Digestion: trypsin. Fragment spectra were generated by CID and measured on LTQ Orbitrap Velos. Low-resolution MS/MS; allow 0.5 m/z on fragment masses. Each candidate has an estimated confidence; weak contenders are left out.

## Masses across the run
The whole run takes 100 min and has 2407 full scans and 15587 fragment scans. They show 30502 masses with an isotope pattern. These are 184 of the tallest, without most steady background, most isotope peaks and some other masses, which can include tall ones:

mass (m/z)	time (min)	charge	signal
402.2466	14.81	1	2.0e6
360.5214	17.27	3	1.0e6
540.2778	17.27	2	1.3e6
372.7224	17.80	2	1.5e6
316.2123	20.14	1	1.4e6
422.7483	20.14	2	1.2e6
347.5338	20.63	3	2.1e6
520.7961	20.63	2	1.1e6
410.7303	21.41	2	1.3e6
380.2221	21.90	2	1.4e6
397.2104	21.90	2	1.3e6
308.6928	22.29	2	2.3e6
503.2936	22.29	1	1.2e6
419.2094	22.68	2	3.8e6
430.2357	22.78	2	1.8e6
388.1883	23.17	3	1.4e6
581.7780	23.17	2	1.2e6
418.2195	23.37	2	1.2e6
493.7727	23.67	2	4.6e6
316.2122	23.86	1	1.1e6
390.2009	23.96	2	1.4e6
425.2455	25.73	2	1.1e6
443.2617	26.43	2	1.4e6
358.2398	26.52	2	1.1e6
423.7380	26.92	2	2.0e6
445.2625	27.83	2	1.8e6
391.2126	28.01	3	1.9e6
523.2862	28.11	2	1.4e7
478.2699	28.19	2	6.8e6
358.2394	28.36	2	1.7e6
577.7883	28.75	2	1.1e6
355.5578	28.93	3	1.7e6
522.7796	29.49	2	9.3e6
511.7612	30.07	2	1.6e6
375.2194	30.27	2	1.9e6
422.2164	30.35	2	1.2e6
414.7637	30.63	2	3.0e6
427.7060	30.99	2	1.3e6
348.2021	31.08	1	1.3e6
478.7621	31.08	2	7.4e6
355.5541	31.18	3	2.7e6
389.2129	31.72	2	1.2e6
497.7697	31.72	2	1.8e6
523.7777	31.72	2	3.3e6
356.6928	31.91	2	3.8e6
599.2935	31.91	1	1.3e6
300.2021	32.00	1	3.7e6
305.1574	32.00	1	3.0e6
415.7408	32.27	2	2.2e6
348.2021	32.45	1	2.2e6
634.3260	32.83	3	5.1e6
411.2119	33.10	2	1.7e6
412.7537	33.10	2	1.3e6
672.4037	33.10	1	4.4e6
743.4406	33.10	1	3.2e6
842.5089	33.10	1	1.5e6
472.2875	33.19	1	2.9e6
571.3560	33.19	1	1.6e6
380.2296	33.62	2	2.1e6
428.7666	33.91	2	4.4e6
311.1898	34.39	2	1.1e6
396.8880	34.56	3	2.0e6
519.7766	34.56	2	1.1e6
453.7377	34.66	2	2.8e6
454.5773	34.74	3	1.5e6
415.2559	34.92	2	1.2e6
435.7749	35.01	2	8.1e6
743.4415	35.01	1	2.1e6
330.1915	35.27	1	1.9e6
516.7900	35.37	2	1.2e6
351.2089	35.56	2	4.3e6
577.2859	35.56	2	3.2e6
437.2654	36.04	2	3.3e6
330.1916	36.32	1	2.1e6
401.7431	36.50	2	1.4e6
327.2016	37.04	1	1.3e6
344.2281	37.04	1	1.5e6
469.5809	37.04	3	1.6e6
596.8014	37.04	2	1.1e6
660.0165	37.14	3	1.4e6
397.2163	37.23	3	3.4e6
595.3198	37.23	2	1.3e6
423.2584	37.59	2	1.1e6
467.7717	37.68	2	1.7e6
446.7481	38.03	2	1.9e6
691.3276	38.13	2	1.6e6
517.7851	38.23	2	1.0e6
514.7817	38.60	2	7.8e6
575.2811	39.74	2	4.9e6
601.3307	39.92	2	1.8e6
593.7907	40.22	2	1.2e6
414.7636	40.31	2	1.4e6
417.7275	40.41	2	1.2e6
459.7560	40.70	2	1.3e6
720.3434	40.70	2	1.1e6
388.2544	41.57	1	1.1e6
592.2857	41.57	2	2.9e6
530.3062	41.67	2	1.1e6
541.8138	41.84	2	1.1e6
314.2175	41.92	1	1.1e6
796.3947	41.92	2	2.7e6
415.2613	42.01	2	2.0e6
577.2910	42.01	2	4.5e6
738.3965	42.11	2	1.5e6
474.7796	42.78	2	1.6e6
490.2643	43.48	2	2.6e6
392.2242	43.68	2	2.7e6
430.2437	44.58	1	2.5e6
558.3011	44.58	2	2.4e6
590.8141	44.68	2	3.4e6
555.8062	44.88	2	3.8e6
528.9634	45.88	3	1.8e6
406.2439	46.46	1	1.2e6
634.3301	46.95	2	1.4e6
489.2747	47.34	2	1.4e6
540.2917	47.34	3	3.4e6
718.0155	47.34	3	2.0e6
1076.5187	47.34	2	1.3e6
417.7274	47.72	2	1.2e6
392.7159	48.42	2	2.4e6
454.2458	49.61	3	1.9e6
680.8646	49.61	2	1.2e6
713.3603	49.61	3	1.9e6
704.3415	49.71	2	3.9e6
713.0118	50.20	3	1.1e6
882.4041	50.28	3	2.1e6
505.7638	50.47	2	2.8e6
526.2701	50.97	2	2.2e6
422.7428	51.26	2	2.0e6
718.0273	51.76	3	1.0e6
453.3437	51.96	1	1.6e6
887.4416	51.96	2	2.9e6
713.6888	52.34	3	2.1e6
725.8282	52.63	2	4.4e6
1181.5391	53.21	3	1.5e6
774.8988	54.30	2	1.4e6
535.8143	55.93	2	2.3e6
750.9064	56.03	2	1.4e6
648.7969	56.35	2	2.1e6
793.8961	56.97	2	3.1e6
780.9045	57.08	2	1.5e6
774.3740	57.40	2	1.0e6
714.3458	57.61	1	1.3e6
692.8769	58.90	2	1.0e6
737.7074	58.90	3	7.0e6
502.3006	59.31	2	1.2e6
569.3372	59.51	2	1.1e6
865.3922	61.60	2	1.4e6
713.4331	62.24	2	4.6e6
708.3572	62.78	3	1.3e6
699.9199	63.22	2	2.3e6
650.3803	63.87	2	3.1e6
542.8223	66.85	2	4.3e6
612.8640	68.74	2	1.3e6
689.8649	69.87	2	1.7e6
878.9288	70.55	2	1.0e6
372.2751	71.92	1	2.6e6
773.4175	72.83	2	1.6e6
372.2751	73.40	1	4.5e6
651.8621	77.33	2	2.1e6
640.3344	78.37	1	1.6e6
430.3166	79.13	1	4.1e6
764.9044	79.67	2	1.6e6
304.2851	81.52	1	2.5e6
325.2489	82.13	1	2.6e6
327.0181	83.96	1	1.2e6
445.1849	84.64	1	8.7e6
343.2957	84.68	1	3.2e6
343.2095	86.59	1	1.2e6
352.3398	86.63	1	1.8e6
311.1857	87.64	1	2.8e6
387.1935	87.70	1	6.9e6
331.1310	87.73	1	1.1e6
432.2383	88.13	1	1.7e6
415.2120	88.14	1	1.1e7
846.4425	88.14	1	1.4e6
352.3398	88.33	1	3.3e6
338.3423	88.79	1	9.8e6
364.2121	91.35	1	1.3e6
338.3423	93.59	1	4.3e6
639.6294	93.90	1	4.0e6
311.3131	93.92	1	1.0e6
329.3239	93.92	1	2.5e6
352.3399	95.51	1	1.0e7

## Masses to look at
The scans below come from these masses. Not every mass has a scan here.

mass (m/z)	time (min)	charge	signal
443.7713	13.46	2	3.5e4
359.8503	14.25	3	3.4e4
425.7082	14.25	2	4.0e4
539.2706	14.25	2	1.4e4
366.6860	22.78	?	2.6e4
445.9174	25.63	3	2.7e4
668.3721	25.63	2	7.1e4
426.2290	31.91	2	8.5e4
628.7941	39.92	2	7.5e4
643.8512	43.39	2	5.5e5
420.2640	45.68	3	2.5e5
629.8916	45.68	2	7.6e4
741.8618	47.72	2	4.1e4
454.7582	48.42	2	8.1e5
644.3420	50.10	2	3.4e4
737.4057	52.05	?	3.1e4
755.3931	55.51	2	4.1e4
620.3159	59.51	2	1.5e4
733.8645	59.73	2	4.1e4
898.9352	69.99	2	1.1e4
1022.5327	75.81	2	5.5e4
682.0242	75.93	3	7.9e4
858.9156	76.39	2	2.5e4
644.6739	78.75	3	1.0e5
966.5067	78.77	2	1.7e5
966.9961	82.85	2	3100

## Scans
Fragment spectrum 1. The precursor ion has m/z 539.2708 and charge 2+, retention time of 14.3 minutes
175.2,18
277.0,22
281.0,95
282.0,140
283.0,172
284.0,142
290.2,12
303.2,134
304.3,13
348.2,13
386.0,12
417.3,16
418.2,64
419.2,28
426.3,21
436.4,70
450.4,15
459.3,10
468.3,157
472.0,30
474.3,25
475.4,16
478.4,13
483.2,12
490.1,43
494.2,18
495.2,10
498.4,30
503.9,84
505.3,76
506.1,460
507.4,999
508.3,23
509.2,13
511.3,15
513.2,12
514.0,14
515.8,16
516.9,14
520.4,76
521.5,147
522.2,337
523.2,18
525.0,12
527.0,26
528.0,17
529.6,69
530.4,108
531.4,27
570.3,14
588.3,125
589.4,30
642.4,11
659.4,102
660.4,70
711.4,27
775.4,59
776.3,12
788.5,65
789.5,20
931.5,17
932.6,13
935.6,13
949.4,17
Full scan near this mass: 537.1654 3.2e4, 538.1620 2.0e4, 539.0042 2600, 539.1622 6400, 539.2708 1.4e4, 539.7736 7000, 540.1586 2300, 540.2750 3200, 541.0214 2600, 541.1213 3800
Peak identities:
303.2,y2+
418.2,y3+
531.4,y4+
588.3,y5+
659.4,y6+
788.5,y7+
468.3,y8++
503.9,y9++
490.1,b5+
775.4,b8+
530.4,precursor-H2O++
589.4,y5+ 13C
776.3,b8+ 13C
789.5,y7+ 13C
Peptide call: AAM(+15.99)EAGIDRK (99%)

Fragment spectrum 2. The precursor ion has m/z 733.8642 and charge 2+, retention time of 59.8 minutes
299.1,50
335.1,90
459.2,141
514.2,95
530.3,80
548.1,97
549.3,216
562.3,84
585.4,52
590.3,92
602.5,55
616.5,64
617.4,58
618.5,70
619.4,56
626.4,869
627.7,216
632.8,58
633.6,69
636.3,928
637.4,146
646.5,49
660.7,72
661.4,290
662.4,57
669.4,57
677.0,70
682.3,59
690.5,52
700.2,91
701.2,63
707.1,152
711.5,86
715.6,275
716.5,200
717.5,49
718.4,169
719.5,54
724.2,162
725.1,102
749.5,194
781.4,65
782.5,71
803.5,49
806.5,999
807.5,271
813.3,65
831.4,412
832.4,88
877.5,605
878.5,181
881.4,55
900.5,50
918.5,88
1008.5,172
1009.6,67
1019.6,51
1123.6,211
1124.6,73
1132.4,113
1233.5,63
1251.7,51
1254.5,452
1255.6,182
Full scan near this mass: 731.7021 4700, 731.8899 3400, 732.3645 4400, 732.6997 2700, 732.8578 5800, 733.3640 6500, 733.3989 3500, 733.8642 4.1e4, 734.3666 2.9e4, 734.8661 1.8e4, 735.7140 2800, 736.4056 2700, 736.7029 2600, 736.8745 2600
Peak identities:
335.1,y3+
549.3,y5+
636.3,y6+
749.5,y7+
806.5,y8+
877.5,y9+
1008.5,y10+
1123.6,y11+
1254.5,y12+
459.2,b4+
590.3,b5+
661.4,b6+
718.4,b7+
831.4,b8+
918.5,b9+
1233.5,b12+
900.5,b9-H2O+
803.5,a8+
562.3,a5+ or y11++
637.4,y6+ 13C
662.4,b6+ 13C
719.5,b7+ 13C
807.5,y8+ 13C
832.4,b8+ 13C
878.5,y9+ 13C
1009.6,y10+ 13C
1124.6,y11+ 13C
1255.6,y12+ 13C
Peptide call: IVMDMAGISDVTSK (99%)

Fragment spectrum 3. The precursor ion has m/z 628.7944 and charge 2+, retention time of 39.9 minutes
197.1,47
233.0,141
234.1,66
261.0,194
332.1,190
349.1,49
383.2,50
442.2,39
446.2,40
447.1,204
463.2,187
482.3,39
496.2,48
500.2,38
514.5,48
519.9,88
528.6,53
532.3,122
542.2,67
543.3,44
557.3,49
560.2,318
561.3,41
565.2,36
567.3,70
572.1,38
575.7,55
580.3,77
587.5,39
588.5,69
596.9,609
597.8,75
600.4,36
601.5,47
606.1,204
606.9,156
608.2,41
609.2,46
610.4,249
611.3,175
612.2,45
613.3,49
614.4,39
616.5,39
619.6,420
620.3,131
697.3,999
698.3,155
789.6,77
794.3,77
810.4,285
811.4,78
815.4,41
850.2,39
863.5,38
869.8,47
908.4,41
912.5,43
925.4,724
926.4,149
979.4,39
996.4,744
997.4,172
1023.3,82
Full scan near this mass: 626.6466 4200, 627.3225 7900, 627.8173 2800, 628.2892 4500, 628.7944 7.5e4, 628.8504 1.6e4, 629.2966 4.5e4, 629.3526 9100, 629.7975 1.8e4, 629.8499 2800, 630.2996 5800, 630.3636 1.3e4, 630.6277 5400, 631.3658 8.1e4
Peak identities:
234.1,y2+
349.1,y3+
463.2,y4+
697.3,y6+
810.4,y7+
925.4,y8+
996.4,y9+
261.0,b2+
332.1,b3+
447.1,b4+
560.2,b5+
794.3,b7+
1023.3,b9+
446.2,y4-NH3+
608.2,y5-H2O+
609.2,y5-NH3+
979.4,y9-NH3+
542.2,b5-H2O+
613.3,b6-H2O+
233.0,a2+
619.6,precursor-H2O++
561.3,b5+ 13C
698.3,y6+ 13C
811.4,y7+ 13C
926.4,y8+ 13C
997.4,y9+ 13C
Peptide call: M(+15.99)LADIAYNDSK (99%)

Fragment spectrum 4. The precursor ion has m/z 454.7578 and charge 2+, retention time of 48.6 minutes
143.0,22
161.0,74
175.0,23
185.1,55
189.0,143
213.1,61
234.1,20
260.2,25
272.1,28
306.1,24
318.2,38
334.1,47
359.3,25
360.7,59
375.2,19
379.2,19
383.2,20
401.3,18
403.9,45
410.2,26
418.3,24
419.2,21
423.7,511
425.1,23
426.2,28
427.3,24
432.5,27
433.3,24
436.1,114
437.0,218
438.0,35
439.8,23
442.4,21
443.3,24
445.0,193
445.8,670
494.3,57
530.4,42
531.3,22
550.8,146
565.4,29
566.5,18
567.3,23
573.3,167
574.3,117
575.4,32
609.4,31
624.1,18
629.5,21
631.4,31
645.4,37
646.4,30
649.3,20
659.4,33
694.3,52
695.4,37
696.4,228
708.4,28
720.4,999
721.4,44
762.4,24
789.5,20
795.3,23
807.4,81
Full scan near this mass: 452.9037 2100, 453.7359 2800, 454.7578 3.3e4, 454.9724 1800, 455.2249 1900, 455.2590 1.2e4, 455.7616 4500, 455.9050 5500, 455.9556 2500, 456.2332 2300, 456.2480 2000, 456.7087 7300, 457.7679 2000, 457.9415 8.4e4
Peak identities: none
Peptide call: unassigned

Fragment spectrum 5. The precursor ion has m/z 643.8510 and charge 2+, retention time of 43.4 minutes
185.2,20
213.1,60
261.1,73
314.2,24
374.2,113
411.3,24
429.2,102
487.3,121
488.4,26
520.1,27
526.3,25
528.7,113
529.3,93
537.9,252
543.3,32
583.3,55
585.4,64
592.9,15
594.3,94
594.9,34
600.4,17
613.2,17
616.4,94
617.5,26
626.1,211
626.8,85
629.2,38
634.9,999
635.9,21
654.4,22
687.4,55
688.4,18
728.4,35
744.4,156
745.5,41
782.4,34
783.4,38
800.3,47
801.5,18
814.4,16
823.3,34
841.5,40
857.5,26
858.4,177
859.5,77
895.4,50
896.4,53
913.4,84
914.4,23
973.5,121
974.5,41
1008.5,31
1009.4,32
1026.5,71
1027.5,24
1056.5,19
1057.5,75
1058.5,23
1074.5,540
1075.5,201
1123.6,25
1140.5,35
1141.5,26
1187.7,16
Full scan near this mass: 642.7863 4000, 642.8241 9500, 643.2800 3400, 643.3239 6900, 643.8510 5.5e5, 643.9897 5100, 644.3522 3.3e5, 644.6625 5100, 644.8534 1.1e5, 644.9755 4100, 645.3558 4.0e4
Peak identities:
261.1,y2+
374.2,y3+
487.3,y4+
616.4,y5+
687.4,y6+
744.4,y7+
858.4,y8+
973.5,y9+
1074.5,y10+
537.9,y10++
594.3,y11++
213.1,b2+
314.2,b3+
429.2,b4+
543.3,b5+
600.4,b6+
800.3,b8+
913.4,b9+
1026.5,b10+
1140.5,b11+
841.5,y8-NH3+
1056.5,y10-H2O+
1057.5,y10-NH3+
528.7,y10-H2O++
411.3,b4-H2O+
526.3,b5-NH3+
583.3,b6-NH3+
654.4,b7-NH3+
782.4,b8-H2O+
783.4,b8-NH3+
895.4,b9-H2O+
896.4,b9-NH3+
1008.5,b10-H2O+
1009.4,b10-NH3+
1123.6,b11-NH3+
185.2,a2+
634.9,precursor-H2O++
488.4,y4+ 13C
617.5,y5+ 13C
688.4,y6+ 13C
745.5,y7+ 13C
801.5,b8+ 13C
859.5,y8+ 13C
914.4,b9+ 13C
974.5,y9+ 13C
1027.5,b10+ 13C
1058.5,y10-NH3+ 13C
1075.5,y10+ 13C
1141.5,b11+ 13C
Peptide call: VLTDNGAEILNK (99%)

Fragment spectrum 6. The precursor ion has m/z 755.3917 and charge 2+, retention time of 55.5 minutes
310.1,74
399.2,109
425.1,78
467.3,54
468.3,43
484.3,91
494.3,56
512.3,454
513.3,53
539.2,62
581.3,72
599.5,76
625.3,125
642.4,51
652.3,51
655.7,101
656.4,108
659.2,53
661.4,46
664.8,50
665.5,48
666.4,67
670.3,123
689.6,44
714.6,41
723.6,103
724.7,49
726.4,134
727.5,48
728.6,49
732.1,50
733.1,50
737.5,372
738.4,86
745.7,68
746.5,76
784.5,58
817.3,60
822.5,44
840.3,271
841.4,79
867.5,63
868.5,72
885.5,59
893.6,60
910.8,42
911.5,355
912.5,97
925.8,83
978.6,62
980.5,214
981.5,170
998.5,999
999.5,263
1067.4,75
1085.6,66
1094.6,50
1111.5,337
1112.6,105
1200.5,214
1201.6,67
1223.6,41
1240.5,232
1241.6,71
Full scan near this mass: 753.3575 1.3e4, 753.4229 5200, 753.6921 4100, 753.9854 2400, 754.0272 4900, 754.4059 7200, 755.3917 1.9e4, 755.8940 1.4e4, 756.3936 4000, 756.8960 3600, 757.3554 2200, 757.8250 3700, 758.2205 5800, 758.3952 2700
Peak identities:
310.1,y2+
425.1,y3+
625.3,y5+
726.4,y6+
840.3,y7+
911.5,y8+
998.5,y9+
1111.5,y10+
1240.5,y11+
399.2,b4+
599.5,b6+
670.3,b7+
784.5,b8+
885.5,b9+
1085.6,b11+
1200.5,b12+
1094.6,y10-NH3+
1223.6,y11-NH3+
581.3,b6-H2O+
652.3,b7-H2O+
867.5,b9-H2O+
868.5,b9-NH3+
484.3,a5+
642.4,a7+
512.3,b5+ or y4+
980.5,b10-H2O+ or y9-H2O+
746.5,precursor-H2O++
727.5,y6+ 13C
841.4,y7+ 13C
912.5,y8+ 13C
999.5,y9+ 13C
1112.6,y10+ 13C
1201.6,b12+ 13C
1241.6,y11+ 13C
Peptide call: LGVELSANTLSDKY (99%)

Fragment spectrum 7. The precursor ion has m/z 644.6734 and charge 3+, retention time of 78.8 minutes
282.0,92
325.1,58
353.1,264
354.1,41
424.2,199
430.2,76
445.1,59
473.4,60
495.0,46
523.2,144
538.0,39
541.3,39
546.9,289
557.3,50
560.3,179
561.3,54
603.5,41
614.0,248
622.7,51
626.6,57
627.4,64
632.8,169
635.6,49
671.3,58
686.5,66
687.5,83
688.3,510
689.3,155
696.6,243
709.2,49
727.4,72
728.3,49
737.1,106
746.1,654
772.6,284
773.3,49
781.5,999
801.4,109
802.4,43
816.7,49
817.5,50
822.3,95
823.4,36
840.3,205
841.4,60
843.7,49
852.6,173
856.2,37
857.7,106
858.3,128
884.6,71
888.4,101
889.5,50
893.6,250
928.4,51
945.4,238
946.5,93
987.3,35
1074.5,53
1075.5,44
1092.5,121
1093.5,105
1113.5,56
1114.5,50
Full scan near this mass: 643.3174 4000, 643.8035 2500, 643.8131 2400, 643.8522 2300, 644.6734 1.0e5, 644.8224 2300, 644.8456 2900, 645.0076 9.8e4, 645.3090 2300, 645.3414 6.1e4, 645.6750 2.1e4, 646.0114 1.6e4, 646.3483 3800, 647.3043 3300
Peak identities:
560.3,y5+
688.3,y6+
801.4,y7+
888.4,y8+
945.4,y9+
473.4,y9++
1092.5,y10+
546.9,y10++
603.5,y11++
696.6,y13++
746.1,y14++
781.5,y15++
852.6,y17++
541.3,b6+
727.4,b8+
840.3,b9+
858.3,b17++
893.6,b18++
671.3,y6-NH3+
928.4,y9-NH3+
1074.5,y10-H2O+
737.1,y14-H2O++
772.6,y15-H2O++
282.0,b3-H2O+
353.1,b4-H2O+
424.2,b5-H2O+
1113.5,b12-H2O+
614.0,b13-H2O++
523.2,b11++ or b6-H2O+
354.1,b4-H2O+ 13C
561.3,y5+ 13C
689.3,y6+ 13C
802.4,y7+ 13C
841.4,b9+ 13C
889.5,y8+ 13C
946.5,y9+ 13C
1075.5,y10-H2O+ 13C
1093.5,y10+ 13C
Peptide call: EVAAAVDAIFGSIQDNLAK (98%)

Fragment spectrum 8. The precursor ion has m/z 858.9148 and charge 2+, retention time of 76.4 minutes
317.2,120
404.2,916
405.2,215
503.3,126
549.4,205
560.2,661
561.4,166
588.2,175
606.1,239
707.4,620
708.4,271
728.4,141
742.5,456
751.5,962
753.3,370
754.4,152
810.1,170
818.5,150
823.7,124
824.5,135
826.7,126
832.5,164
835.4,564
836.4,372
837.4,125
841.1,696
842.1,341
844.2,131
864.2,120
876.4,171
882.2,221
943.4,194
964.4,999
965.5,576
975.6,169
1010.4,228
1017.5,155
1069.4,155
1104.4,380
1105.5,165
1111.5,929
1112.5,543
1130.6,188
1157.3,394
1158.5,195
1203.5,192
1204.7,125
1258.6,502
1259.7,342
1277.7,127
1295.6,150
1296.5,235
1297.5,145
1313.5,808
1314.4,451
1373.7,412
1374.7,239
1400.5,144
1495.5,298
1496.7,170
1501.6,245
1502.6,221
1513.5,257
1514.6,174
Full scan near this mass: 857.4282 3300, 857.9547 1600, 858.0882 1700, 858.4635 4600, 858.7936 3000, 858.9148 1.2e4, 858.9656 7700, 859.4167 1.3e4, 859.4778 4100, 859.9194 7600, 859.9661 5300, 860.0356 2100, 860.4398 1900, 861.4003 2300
Peak identities:
317.2,y3+
404.2,y4+
503.3,y5+
560.2,y6+
707.4,y7+
835.4,y8+
964.4,y9+
1111.5,y10+
1258.6,y11+
1373.7,y12+
1501.6,y13+
751.5,y13++
606.1,b5+
753.3,b6+
882.2,b7+
1010.4,b8+
1157.3,b9+
1313.5,b11+
1400.5,b12+
1513.5,b13+
588.2,b5-H2O+
864.2,b7-H2O+
1295.6,b11-H2O+
1296.5,b11-NH3+
1495.5,b13-H2O+
405.2,y4+ 13C
561.4,y6+ 13C
708.4,y7+ 13C
754.4,b6+ 13C
836.4,y8+ 13C
965.5,y9+ 13C
1112.5,y10+ 13C
1158.5,b9+ 13C
1259.7,y11+ 13C
1297.5,b11-NH3+ 13C
1314.4,b11+ 13C
1374.7,y12+ 13C
1496.7,b13-H2O+ 13C
1502.6,y13+ 13C
1514.6,b13+ 13C
Peptide call: SQQDFFEQFGVSIGK (99%)

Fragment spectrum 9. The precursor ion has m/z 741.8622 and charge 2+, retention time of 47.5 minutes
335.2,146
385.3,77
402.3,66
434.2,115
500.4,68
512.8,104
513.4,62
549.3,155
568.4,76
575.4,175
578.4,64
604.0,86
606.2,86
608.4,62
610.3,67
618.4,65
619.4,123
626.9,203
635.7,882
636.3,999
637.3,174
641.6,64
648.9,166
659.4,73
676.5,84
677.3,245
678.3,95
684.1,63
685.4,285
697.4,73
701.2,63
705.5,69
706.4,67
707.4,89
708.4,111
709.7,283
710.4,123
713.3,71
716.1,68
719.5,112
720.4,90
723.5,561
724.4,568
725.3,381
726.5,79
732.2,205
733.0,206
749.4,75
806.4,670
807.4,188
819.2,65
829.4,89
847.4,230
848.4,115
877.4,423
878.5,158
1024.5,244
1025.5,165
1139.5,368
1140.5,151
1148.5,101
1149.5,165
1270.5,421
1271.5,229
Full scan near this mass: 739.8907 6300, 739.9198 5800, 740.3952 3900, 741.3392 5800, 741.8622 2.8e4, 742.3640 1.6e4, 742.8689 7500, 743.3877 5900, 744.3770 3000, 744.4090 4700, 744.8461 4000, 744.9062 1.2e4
Relative to scan 2, the neutral mass is about 16.00 Da heavier. The peaks in common include that scan's y3+, y5+, y6+, y7+, y8+ and y9+. Moved by the same mass: scan 2's b5+ to 606.2, b6+ to 677.3, b8+ to 847.4, y10+ to 1024.5, y11+ to 1139.5.
Peak identities:
335.2,y3+
434.2,y4+
549.3,y5+
636.3,y6+
749.4,y7+
806.4,y8+
877.4,y9+
1024.5,y10+
512.8,y10++
1139.5,y11+
1270.5,y12+
635.7,y12++
685.4,y13++
606.2,b5+
677.3,b6+
847.4,b8+
1148.5,b11+
618.4,y6-H2O+
626.9,y12-H2O++
659.4,b6-H2O+
829.4,b8-H2O+
578.4,a5+
733.0,precursor-H2O++
637.3,y6+ 13C
678.3,b6+ 13C
807.4,y8+ 13C
848.4,b8+ 13C
878.5,y9+ 13C
1025.5,y10+ 13C
1140.5,y11+ 13C
1271.5,y12+ 13C
Peptide call: IVMDM(+15.99)AGISDVTSK (99%)

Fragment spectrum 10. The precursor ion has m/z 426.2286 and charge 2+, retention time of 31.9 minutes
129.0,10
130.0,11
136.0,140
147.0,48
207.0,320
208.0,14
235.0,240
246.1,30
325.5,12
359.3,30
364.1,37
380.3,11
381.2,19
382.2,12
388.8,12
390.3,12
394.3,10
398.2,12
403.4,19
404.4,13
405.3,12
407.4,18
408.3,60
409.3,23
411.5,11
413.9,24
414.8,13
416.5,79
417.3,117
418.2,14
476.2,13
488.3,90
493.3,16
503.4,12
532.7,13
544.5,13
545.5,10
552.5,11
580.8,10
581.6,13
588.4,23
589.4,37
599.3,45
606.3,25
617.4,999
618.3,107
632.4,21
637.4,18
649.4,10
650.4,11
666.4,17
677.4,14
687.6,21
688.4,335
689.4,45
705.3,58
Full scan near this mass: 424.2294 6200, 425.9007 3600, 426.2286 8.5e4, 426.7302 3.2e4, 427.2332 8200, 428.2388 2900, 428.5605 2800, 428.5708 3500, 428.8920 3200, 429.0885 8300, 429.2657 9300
Peak identities:
147.0,y1+
246.1,y2+
359.3,y3+
488.3,y4+
617.4,y5+
688.4,y6+
235.0,b2+
364.1,b3+
606.3,b5+
705.3,b6+
599.3,y5-H2O+
207.0,a2+
417.3,precursor-H2O++
618.3,y5+ 13C
689.4,y6+ 13C
Peptide call: YAEELVK (85%)

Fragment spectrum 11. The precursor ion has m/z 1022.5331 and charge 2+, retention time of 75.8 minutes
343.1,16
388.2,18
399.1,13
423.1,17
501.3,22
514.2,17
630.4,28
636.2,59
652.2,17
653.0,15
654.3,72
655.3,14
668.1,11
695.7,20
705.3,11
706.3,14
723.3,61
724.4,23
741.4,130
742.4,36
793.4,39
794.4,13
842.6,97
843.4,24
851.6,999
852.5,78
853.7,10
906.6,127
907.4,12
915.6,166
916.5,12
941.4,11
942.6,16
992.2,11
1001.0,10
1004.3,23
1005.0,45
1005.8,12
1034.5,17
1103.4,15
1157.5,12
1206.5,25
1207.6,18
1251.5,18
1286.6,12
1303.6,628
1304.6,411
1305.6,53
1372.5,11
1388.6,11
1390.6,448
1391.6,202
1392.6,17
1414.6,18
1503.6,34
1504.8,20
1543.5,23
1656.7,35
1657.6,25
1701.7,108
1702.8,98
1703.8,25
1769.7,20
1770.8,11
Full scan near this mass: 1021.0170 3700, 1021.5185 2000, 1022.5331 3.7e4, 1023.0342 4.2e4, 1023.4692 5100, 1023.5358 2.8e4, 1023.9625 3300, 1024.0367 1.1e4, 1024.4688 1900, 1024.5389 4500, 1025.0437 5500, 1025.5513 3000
Peak identities:
501.3,y4+
630.4,y5+
793.4,y6+
1206.5,y10+
1303.6,y11+
1390.6,y12+
695.7,y12++
1503.6,y13+
1701.7,y15+
851.6,y15++
915.6,y16++
654.3,b6+
741.4,b7+
1543.5,b14+
1656.7,b15+
1769.7,b16+
842.6,y15-H2O++
636.2,b6-H2O+
723.3,b7-H2O+
906.6,y7+ or y16-H2O++
655.3,b6+ 13C
742.4,b7+ 13C
794.4,y6+ 13C
1207.6,y10+ 13C
1304.6,y11+ 13C
1391.6,y12+ 13C
1657.6,b15+ 13C
1702.8,y15+ 13C
1770.8,b16+ 13C
Peptide call: DVQPTLSPGDQLYEIIQK (99%)

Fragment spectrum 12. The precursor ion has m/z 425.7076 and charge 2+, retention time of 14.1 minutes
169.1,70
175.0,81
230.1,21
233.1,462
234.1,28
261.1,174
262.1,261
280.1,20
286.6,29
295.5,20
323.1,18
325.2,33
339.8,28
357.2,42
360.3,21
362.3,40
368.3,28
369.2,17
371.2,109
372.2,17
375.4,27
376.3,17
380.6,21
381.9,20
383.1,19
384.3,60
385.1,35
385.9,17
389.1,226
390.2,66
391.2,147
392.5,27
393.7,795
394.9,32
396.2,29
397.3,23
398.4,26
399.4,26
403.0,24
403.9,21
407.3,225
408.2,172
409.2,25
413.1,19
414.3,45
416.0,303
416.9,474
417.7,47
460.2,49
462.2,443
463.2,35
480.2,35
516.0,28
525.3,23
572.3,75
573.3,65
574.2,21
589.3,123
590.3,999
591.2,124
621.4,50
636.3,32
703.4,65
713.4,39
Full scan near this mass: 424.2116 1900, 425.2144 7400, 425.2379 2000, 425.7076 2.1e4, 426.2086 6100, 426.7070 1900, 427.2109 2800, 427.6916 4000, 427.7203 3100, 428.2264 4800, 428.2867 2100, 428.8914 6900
Peak identities:
175.0,y1+
262.1,y2+
391.2,y3+
462.2,y4+
590.3,y5+
703.4,y6+
261.1,b2+
389.1,b3+
460.2,b4+
589.3,b5+
371.2,b3-H2O+
233.1,a2+
416.9,precursor-H2O++
390.2,b3+ 13C
463.2,y4+ 13C
591.2,y5+ 13C
Peptide call: M(+15.99)IQAESR (95%)

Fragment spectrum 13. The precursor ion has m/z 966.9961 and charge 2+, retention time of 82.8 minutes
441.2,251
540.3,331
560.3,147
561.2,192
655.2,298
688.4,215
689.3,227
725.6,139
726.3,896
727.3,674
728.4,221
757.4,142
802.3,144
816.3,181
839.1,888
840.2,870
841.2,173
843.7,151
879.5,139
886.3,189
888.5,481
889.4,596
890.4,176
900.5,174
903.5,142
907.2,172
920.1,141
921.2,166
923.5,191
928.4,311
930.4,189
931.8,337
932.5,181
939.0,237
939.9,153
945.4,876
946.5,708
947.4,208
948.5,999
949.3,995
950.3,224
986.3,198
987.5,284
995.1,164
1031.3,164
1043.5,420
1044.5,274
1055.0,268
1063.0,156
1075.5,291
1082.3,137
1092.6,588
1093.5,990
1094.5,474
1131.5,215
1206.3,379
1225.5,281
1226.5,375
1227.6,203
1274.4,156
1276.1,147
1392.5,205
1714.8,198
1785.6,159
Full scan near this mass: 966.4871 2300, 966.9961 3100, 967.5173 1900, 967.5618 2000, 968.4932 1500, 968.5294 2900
Peak identities:
561.2,y5+
689.3,y6+
802.3,y7+
889.4,y8+
946.5,y9+
1093.5,y10+
1392.5,y13+
987.5,b10+
1044.5,b11+
1131.5,b12+
1075.5,y10-H2O+
890.4,y8+ 13C
947.4,y9+ 13C
1094.5,y10+ 13C
Peptide call: EVAAAVDAIFGSIQDN(+0.98)LAK (55%); EVAAAVDAIFGSIQ(+0.98)DNLAK (20%)
These differ only in where the modification sits.

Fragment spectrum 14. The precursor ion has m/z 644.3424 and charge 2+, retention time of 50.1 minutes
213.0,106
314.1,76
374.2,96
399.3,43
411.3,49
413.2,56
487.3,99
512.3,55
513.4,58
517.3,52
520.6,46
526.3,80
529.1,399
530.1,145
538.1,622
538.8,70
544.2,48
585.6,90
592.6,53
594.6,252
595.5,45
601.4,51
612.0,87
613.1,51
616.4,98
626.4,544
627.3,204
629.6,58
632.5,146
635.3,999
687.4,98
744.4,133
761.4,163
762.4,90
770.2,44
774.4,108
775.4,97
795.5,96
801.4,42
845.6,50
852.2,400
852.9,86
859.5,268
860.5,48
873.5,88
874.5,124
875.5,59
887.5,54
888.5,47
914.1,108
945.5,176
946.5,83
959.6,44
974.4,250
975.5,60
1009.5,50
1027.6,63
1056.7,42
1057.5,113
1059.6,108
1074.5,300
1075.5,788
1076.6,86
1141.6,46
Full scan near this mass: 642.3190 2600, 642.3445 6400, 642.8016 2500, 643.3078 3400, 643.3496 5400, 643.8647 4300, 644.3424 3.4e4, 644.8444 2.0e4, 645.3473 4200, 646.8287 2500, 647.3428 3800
Against scan 5, this peptide measures about 0.98 Da heavier. Recurring here: that scan's b3+, y3+, y4+, y5+, y6+, y7+ and y10++.
Peak identities:
374.2,y3+
487.3,y4+
616.4,y5+
687.4,y6+
744.4,y7+
859.5,y8+
974.4,y9+
1075.5,y10+
538.1,y10++
314.1,b3+
544.2,b5+
601.4,b6+
801.4,b8+
1027.6,b10+
1141.6,b11+
1057.5,y10-H2O+
411.3,b4-H2O+
526.3,b5-H2O+
1009.5,b10-H2O+
635.3,precursor-H2O++
860.5,y8+ 13C
975.5,y9+ 13C
1076.6,y10+ 13C
Peptide call: VLTDN(+0.98)GAEILNK (99%)

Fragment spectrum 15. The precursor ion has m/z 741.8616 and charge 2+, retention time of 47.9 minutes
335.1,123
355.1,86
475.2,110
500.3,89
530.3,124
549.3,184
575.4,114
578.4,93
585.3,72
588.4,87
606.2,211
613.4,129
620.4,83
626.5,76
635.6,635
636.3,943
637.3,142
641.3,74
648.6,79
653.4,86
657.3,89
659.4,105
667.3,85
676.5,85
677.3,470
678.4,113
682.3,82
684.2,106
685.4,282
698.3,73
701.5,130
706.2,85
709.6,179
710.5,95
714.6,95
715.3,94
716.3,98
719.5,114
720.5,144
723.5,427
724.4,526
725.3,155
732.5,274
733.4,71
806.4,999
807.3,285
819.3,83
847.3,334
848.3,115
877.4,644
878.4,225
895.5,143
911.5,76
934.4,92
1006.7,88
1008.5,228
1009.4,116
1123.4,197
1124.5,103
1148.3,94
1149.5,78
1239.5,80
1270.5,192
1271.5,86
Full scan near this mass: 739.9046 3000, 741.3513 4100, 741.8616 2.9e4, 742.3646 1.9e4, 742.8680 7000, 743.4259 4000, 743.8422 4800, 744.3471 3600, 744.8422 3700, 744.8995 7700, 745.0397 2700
Same precursor as scan 9 and at about the same time. A modification may sit on another residue here, which would move the fragments between the two sites. The peaks in common include that scan's y3+, y5+, y6+, y8+, y9+, y12+, y12++ and y13++.
Peak identities:
335.1,y3+
549.3,y5+
636.3,y6+
806.4,y8+
877.4,y9+
1008.5,y10+
1123.4,y11+
1270.5,y12+
635.6,y12++
685.4,y13++
475.2,b4+
606.2,b5+
677.3,b6+
847.3,b8+
934.4,b9+
716.3,b7-H2O+
706.2,a7+
637.3,y6+ 13C
678.4,b6+ 13C
807.3,y8+ 13C
848.3,b8+ 13C
878.4,y9+ 13C
1009.4,y10+ 13C
1124.5,y11+ 13C
1271.5,y12+ 13C
Peptide call: IVM(+15.99)DMAGISDVTSK (99%)

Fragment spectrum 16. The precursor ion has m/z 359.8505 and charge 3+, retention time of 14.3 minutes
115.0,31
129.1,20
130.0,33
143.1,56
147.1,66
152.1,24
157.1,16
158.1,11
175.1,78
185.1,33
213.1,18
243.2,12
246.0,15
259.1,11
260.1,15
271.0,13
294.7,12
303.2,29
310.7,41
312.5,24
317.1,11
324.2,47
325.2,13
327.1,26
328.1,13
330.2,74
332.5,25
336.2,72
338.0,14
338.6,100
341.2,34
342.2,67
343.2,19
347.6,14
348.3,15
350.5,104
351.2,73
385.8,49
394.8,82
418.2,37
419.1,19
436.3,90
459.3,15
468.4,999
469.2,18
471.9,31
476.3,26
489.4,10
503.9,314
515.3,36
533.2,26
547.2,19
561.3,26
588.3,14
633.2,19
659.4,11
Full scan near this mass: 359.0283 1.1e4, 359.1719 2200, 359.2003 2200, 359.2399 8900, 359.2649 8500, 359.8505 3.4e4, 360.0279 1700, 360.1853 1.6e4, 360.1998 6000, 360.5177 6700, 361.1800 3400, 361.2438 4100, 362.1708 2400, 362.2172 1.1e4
The same neutral mass as scan 1, at another charge and at about the same time. The peaks in common include that scan's y2+, y3+, y8++ and y9++.
Peak identities:
147.1,y1+
303.2,y2+
418.2,y3+
394.8,y7++
468.4,y8++
503.9,y9++
143.1,b2+
130.0,y1-NH3+
115.0,a2+
Peptide call: AAM(+15.99)EAGIDRK (99%)

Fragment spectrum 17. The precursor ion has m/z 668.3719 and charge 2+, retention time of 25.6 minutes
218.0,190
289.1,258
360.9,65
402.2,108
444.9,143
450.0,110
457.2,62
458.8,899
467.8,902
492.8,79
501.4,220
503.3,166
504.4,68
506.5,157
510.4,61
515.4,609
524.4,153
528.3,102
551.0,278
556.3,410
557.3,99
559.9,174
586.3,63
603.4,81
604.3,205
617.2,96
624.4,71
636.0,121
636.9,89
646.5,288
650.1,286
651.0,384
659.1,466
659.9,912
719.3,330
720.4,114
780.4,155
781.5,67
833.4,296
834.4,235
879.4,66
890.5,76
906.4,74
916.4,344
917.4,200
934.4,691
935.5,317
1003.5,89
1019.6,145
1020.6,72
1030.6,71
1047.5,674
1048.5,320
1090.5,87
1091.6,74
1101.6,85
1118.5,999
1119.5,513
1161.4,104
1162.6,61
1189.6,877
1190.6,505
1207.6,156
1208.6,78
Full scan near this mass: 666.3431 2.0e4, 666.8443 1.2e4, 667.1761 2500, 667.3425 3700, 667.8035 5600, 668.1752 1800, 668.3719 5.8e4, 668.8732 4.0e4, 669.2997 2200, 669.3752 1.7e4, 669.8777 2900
Peak identities:
218.0,y2+
289.1,y3+
402.2,y4+
503.3,y5+
617.2,y6+
780.4,y7+
879.4,y8+
457.2,b4+
556.3,b5+
719.3,b6+
833.4,b7+
934.4,b8+
467.8,b8++
1047.5,b9+
524.4,b9++
1118.5,b10+
559.9,b10++
1189.6,b11+
916.4,b8-H2O+
1030.6,b9-NH3+
1101.6,b10-NH3+
528.3,a5+
906.4,a8+
1090.5,y10-H2O+ or a10+
659.1,precursor-H2O++
504.4,y5+ 13C
557.3,b5+ 13C
720.4,b6+ 13C
781.5,y7+ 13C
935.5,b8+ 13C
1048.5,b9+ 13C
1119.5,b10+ 13C
1190.6,b11+ 13C
Peptide call: RAQTVYNTLAAK (99%)

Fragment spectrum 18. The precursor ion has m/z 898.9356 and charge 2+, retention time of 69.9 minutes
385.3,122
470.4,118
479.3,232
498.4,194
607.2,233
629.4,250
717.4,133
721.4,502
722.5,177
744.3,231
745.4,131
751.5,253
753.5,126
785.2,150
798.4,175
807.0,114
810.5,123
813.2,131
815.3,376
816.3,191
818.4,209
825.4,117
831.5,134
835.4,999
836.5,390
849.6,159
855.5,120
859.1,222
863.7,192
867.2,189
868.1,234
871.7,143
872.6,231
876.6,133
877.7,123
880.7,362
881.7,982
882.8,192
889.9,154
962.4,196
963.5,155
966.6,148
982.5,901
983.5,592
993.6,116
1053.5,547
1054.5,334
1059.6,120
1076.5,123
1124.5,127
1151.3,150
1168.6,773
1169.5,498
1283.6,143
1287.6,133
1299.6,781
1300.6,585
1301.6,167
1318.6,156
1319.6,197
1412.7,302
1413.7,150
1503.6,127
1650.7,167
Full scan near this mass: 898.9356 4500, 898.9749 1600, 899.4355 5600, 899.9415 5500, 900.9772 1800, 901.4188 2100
Peak identities:
479.3,y5+
607.2,y6+
721.4,y7+
835.4,y8+
982.5,y9+
1053.5,y10+
1168.6,y11+
1299.6,y12+
1412.7,y13+
807.0,y15++
385.3,b4+
498.4,b5+
629.4,b6+
744.3,b7+
815.3,b8+
962.4,b9+
1076.5,b10+
1318.6,b12+
1503.6,b15+
1650.7,b16+
818.4,y8-NH3+
1059.6,b10-NH3+
470.4,a5+
889.9,precursor-H2O++
722.5,y7+ 13C
745.4,b7+ 13C
816.3,b8+ 13C
836.5,y8+ 13C
983.5,y9+ 13C
1054.5,y10+ 13C
1169.5,y11+ 13C
1300.6,y12+ 13C
1413.7,y13+ 13C
Peptide call: LAAEIMDAFNNQGGAFK (99%)

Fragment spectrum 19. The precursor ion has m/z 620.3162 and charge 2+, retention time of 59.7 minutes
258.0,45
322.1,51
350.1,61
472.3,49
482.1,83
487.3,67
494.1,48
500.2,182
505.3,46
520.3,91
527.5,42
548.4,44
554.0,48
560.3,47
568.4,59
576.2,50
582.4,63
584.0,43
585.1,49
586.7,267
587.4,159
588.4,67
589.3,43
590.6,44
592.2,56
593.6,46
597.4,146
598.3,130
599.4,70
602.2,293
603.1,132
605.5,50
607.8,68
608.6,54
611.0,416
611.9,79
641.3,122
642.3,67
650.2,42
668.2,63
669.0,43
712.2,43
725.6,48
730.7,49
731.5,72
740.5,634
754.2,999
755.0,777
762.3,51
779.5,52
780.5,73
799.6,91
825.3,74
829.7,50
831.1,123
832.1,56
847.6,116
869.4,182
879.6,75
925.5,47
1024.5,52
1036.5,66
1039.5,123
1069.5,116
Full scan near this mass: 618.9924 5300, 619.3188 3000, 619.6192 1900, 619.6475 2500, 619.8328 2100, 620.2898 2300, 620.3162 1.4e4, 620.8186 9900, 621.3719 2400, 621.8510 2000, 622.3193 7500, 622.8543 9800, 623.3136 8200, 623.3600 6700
Peak identities: none
Peptide call: none found

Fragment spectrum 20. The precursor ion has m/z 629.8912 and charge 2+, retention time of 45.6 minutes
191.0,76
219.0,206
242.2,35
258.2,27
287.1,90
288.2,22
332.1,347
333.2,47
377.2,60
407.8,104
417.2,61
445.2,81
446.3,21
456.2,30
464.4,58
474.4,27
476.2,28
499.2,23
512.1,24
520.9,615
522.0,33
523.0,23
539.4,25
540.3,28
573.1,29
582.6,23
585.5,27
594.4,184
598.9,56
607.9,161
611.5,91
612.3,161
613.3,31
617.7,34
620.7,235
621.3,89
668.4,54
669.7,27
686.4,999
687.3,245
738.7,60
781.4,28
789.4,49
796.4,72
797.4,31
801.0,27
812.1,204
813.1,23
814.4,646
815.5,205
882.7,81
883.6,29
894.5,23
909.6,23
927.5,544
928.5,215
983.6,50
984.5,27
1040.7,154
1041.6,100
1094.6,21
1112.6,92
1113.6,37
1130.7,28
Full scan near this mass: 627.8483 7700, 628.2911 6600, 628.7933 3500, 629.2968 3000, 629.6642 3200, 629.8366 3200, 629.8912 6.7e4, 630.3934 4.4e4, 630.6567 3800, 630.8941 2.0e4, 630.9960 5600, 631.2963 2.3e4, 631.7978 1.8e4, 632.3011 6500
Peak identities:
377.2,y3+
476.2,y4+
686.4,y6+
814.4,y7+
407.8,y7++
927.5,y8+
464.4,y8++
1040.7,y9+
520.9,y9++
594.4,y10++
219.0,b2+
332.1,b3+
445.2,b4+
287.1,b5++
882.7,b8+
983.6,b9+
1112.6,b10+
668.4,y6-H2O+
796.4,y7-H2O+
909.6,y8-H2O+
1094.6,b10-H2O+
191.0,a2+
417.2,a4+
620.7,precursor-H2O++
446.3,b4+ 13C
687.3,y6+ 13C
815.5,y7+ 13C
883.6,b8+ 13C
928.5,y8+ 13C
984.5,b9+ 13C
1041.6,y9+ 13C
1113.6,b10+ 13C
Peptide call: AFIIKPLVTEK (99%)

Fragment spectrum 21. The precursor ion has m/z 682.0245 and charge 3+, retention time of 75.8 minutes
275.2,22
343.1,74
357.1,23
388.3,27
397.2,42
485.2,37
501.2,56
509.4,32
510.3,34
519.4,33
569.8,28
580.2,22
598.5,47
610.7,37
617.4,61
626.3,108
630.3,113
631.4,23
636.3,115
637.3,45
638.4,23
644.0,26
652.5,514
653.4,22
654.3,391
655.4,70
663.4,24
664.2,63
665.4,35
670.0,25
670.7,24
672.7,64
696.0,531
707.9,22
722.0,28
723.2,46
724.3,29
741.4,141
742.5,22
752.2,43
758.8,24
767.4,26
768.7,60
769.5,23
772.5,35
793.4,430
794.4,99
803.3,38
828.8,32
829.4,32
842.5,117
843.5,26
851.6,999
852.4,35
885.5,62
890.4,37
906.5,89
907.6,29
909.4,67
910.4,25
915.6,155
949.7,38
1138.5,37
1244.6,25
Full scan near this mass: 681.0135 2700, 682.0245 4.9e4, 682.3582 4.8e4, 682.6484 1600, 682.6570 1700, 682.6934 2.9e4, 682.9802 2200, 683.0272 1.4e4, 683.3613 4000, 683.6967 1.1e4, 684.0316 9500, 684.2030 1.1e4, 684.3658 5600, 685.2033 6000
The same neutral mass as scan 11, in a different charge state and at about the same time. Shared peaks include that scan's b6+, b7+, y4+, y5+, y6+, y12++, y15++ and y16++.
Peak identities:
275.2,y2+
388.3,y3+
501.2,y4+
630.3,y5+
793.4,y6+
906.5,y7+
652.5,y11++
696.0,y12++
851.6,y15++
915.6,y16++
343.1,b3+
654.3,b6+
741.4,b7+
1138.5,b11+
569.8,b11++
626.3,b12++
707.9,b13++
772.5,b14++
885.5,b16++
842.5,y15-H2O++
636.3,b6-H2O+
631.4,y5+ 13C
655.4,b6+ 13C
742.5,b7+ 13C
794.4,y6+ 13C
907.6,y7+ 13C
Peptide call: DVQPTLSPGDQLYEIIQK (99%)

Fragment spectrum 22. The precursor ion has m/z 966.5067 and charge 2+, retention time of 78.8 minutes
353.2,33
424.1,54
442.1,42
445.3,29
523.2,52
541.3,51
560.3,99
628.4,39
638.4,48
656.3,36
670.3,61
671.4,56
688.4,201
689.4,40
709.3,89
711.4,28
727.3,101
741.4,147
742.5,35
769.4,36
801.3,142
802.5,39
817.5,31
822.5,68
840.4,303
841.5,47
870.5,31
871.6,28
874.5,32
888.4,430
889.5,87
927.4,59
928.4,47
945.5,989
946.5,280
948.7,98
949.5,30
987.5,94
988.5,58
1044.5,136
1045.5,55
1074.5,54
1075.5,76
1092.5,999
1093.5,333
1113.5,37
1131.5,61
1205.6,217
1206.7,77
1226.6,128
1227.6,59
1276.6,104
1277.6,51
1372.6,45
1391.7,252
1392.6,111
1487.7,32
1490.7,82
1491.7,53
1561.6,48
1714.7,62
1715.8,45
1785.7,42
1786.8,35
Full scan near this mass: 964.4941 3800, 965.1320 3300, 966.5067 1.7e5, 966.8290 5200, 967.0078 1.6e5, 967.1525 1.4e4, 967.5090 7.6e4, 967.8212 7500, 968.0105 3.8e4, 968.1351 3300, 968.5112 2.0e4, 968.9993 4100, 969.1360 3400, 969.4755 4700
The same neutral mass as scan 7, at another charge and at about the same time. Shared peaks include that scan's b8+, b9+, y5+, y6+, y7+, y8+, y9+ and y10+.
Peak identities:
445.3,y4+
560.3,y5+
688.4,y6+
801.3,y7+
888.4,y8+
945.5,y9+
1092.5,y10+
1205.6,y11+
1276.6,y12+
1391.7,y13+
1490.7,y14+
442.1,b5+
541.3,b6+
656.3,b7+
727.3,b8+
840.4,b9+
987.5,b10+
1044.5,b11+
1131.5,b12+
1372.6,b14+
1487.7,b15+
1714.7,b17+
1785.7,b18+
670.3,y6-H2O+
870.5,y8-H2O+
927.4,y9-H2O+
1074.5,y10-H2O+
1075.5,y10-NH3+
353.2,b4-H2O+
424.1,b5-H2O+
523.2,b6-H2O+
709.3,b8-H2O+
822.5,b9-H2O+
1113.5,b12-H2O+
1226.6,b13-H2O+
628.4,a7+
689.4,y6+ 13C
802.5,y7+ 13C
841.5,b9+ 13C
889.5,y8+ 13C
946.5,y9+ 13C
988.5,b10+ 13C
1045.5,b11+ 13C
1093.5,y10+ 13C
1206.7,y11+ 13C
1277.6,y12+ 13C
1392.6,y13+ 13C
1491.7,y14+ 13C
1715.8,b17+ 13C
1786.8,b18+ 13C
Peptide call: EVAAAVDAIFGSIQDNLAK (99%)

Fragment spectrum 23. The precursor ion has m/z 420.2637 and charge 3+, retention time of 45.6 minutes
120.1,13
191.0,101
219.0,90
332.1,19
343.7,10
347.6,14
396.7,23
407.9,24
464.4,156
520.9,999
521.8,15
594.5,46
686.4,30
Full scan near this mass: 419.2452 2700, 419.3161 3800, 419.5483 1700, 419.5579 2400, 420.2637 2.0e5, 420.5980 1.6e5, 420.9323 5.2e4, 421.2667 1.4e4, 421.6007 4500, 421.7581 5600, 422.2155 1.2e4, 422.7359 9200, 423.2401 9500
Same neutral mass as scan 20, in a different charge state and at about the same time. Recurring here: scan 20's b2+, b3+, y6+, y7++, y8++, y9++ and y10++.
Peak identities:
686.4,y6+
407.9,y7++
464.4,y8++
520.9,y9++
594.5,y10++
396.7,y10+++
219.0,b2+
332.1,b3+
191.0,a2+
120.1,imm(F)
Peptide call: AFIIKPLVTEK (99%)

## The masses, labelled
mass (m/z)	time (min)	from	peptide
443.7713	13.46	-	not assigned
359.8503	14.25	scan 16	AAM(+15.99)EAGIDRK
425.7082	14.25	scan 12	M(+15.99)IQAESR
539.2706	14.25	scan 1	AAM(+15.99)EAGIDRK
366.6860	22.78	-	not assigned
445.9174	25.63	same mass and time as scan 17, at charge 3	RAQTVYNTLAAK
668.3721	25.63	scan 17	RAQTVYNTLAAK
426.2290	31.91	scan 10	YAEELVK
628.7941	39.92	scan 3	M(+15.99)LADIAYNDSK
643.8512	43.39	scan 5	VLTDNGAEILNK
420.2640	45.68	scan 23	AFIIKPLVTEK
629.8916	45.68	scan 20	AFIIKPLVTEK
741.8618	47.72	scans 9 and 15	IVM(+15.99)DMAGISDVTSK
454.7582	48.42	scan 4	not assigned
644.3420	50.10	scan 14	VLTDN(+0.98)GAEILNK
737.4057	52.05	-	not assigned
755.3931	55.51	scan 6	LGVELSANTLSDKY
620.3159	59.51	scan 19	not assigned
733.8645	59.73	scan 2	IVMDMAGISDVTSK
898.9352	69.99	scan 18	LAAEIMDAFNNQGGAFK
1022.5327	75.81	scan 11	DVQPTLSPGDQLYEIIQK
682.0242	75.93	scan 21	DVQPTLSPGDQLYEIIQK
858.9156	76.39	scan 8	SQQDFFEQFGVSIGK
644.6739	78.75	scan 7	EVAAAVDAIFGSIQDNLAK
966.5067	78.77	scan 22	EVAAAVDAIFGSIQDNLAK
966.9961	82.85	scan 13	EVAAAVDAIFGSIQDN(+0.98)LAK (uncertain)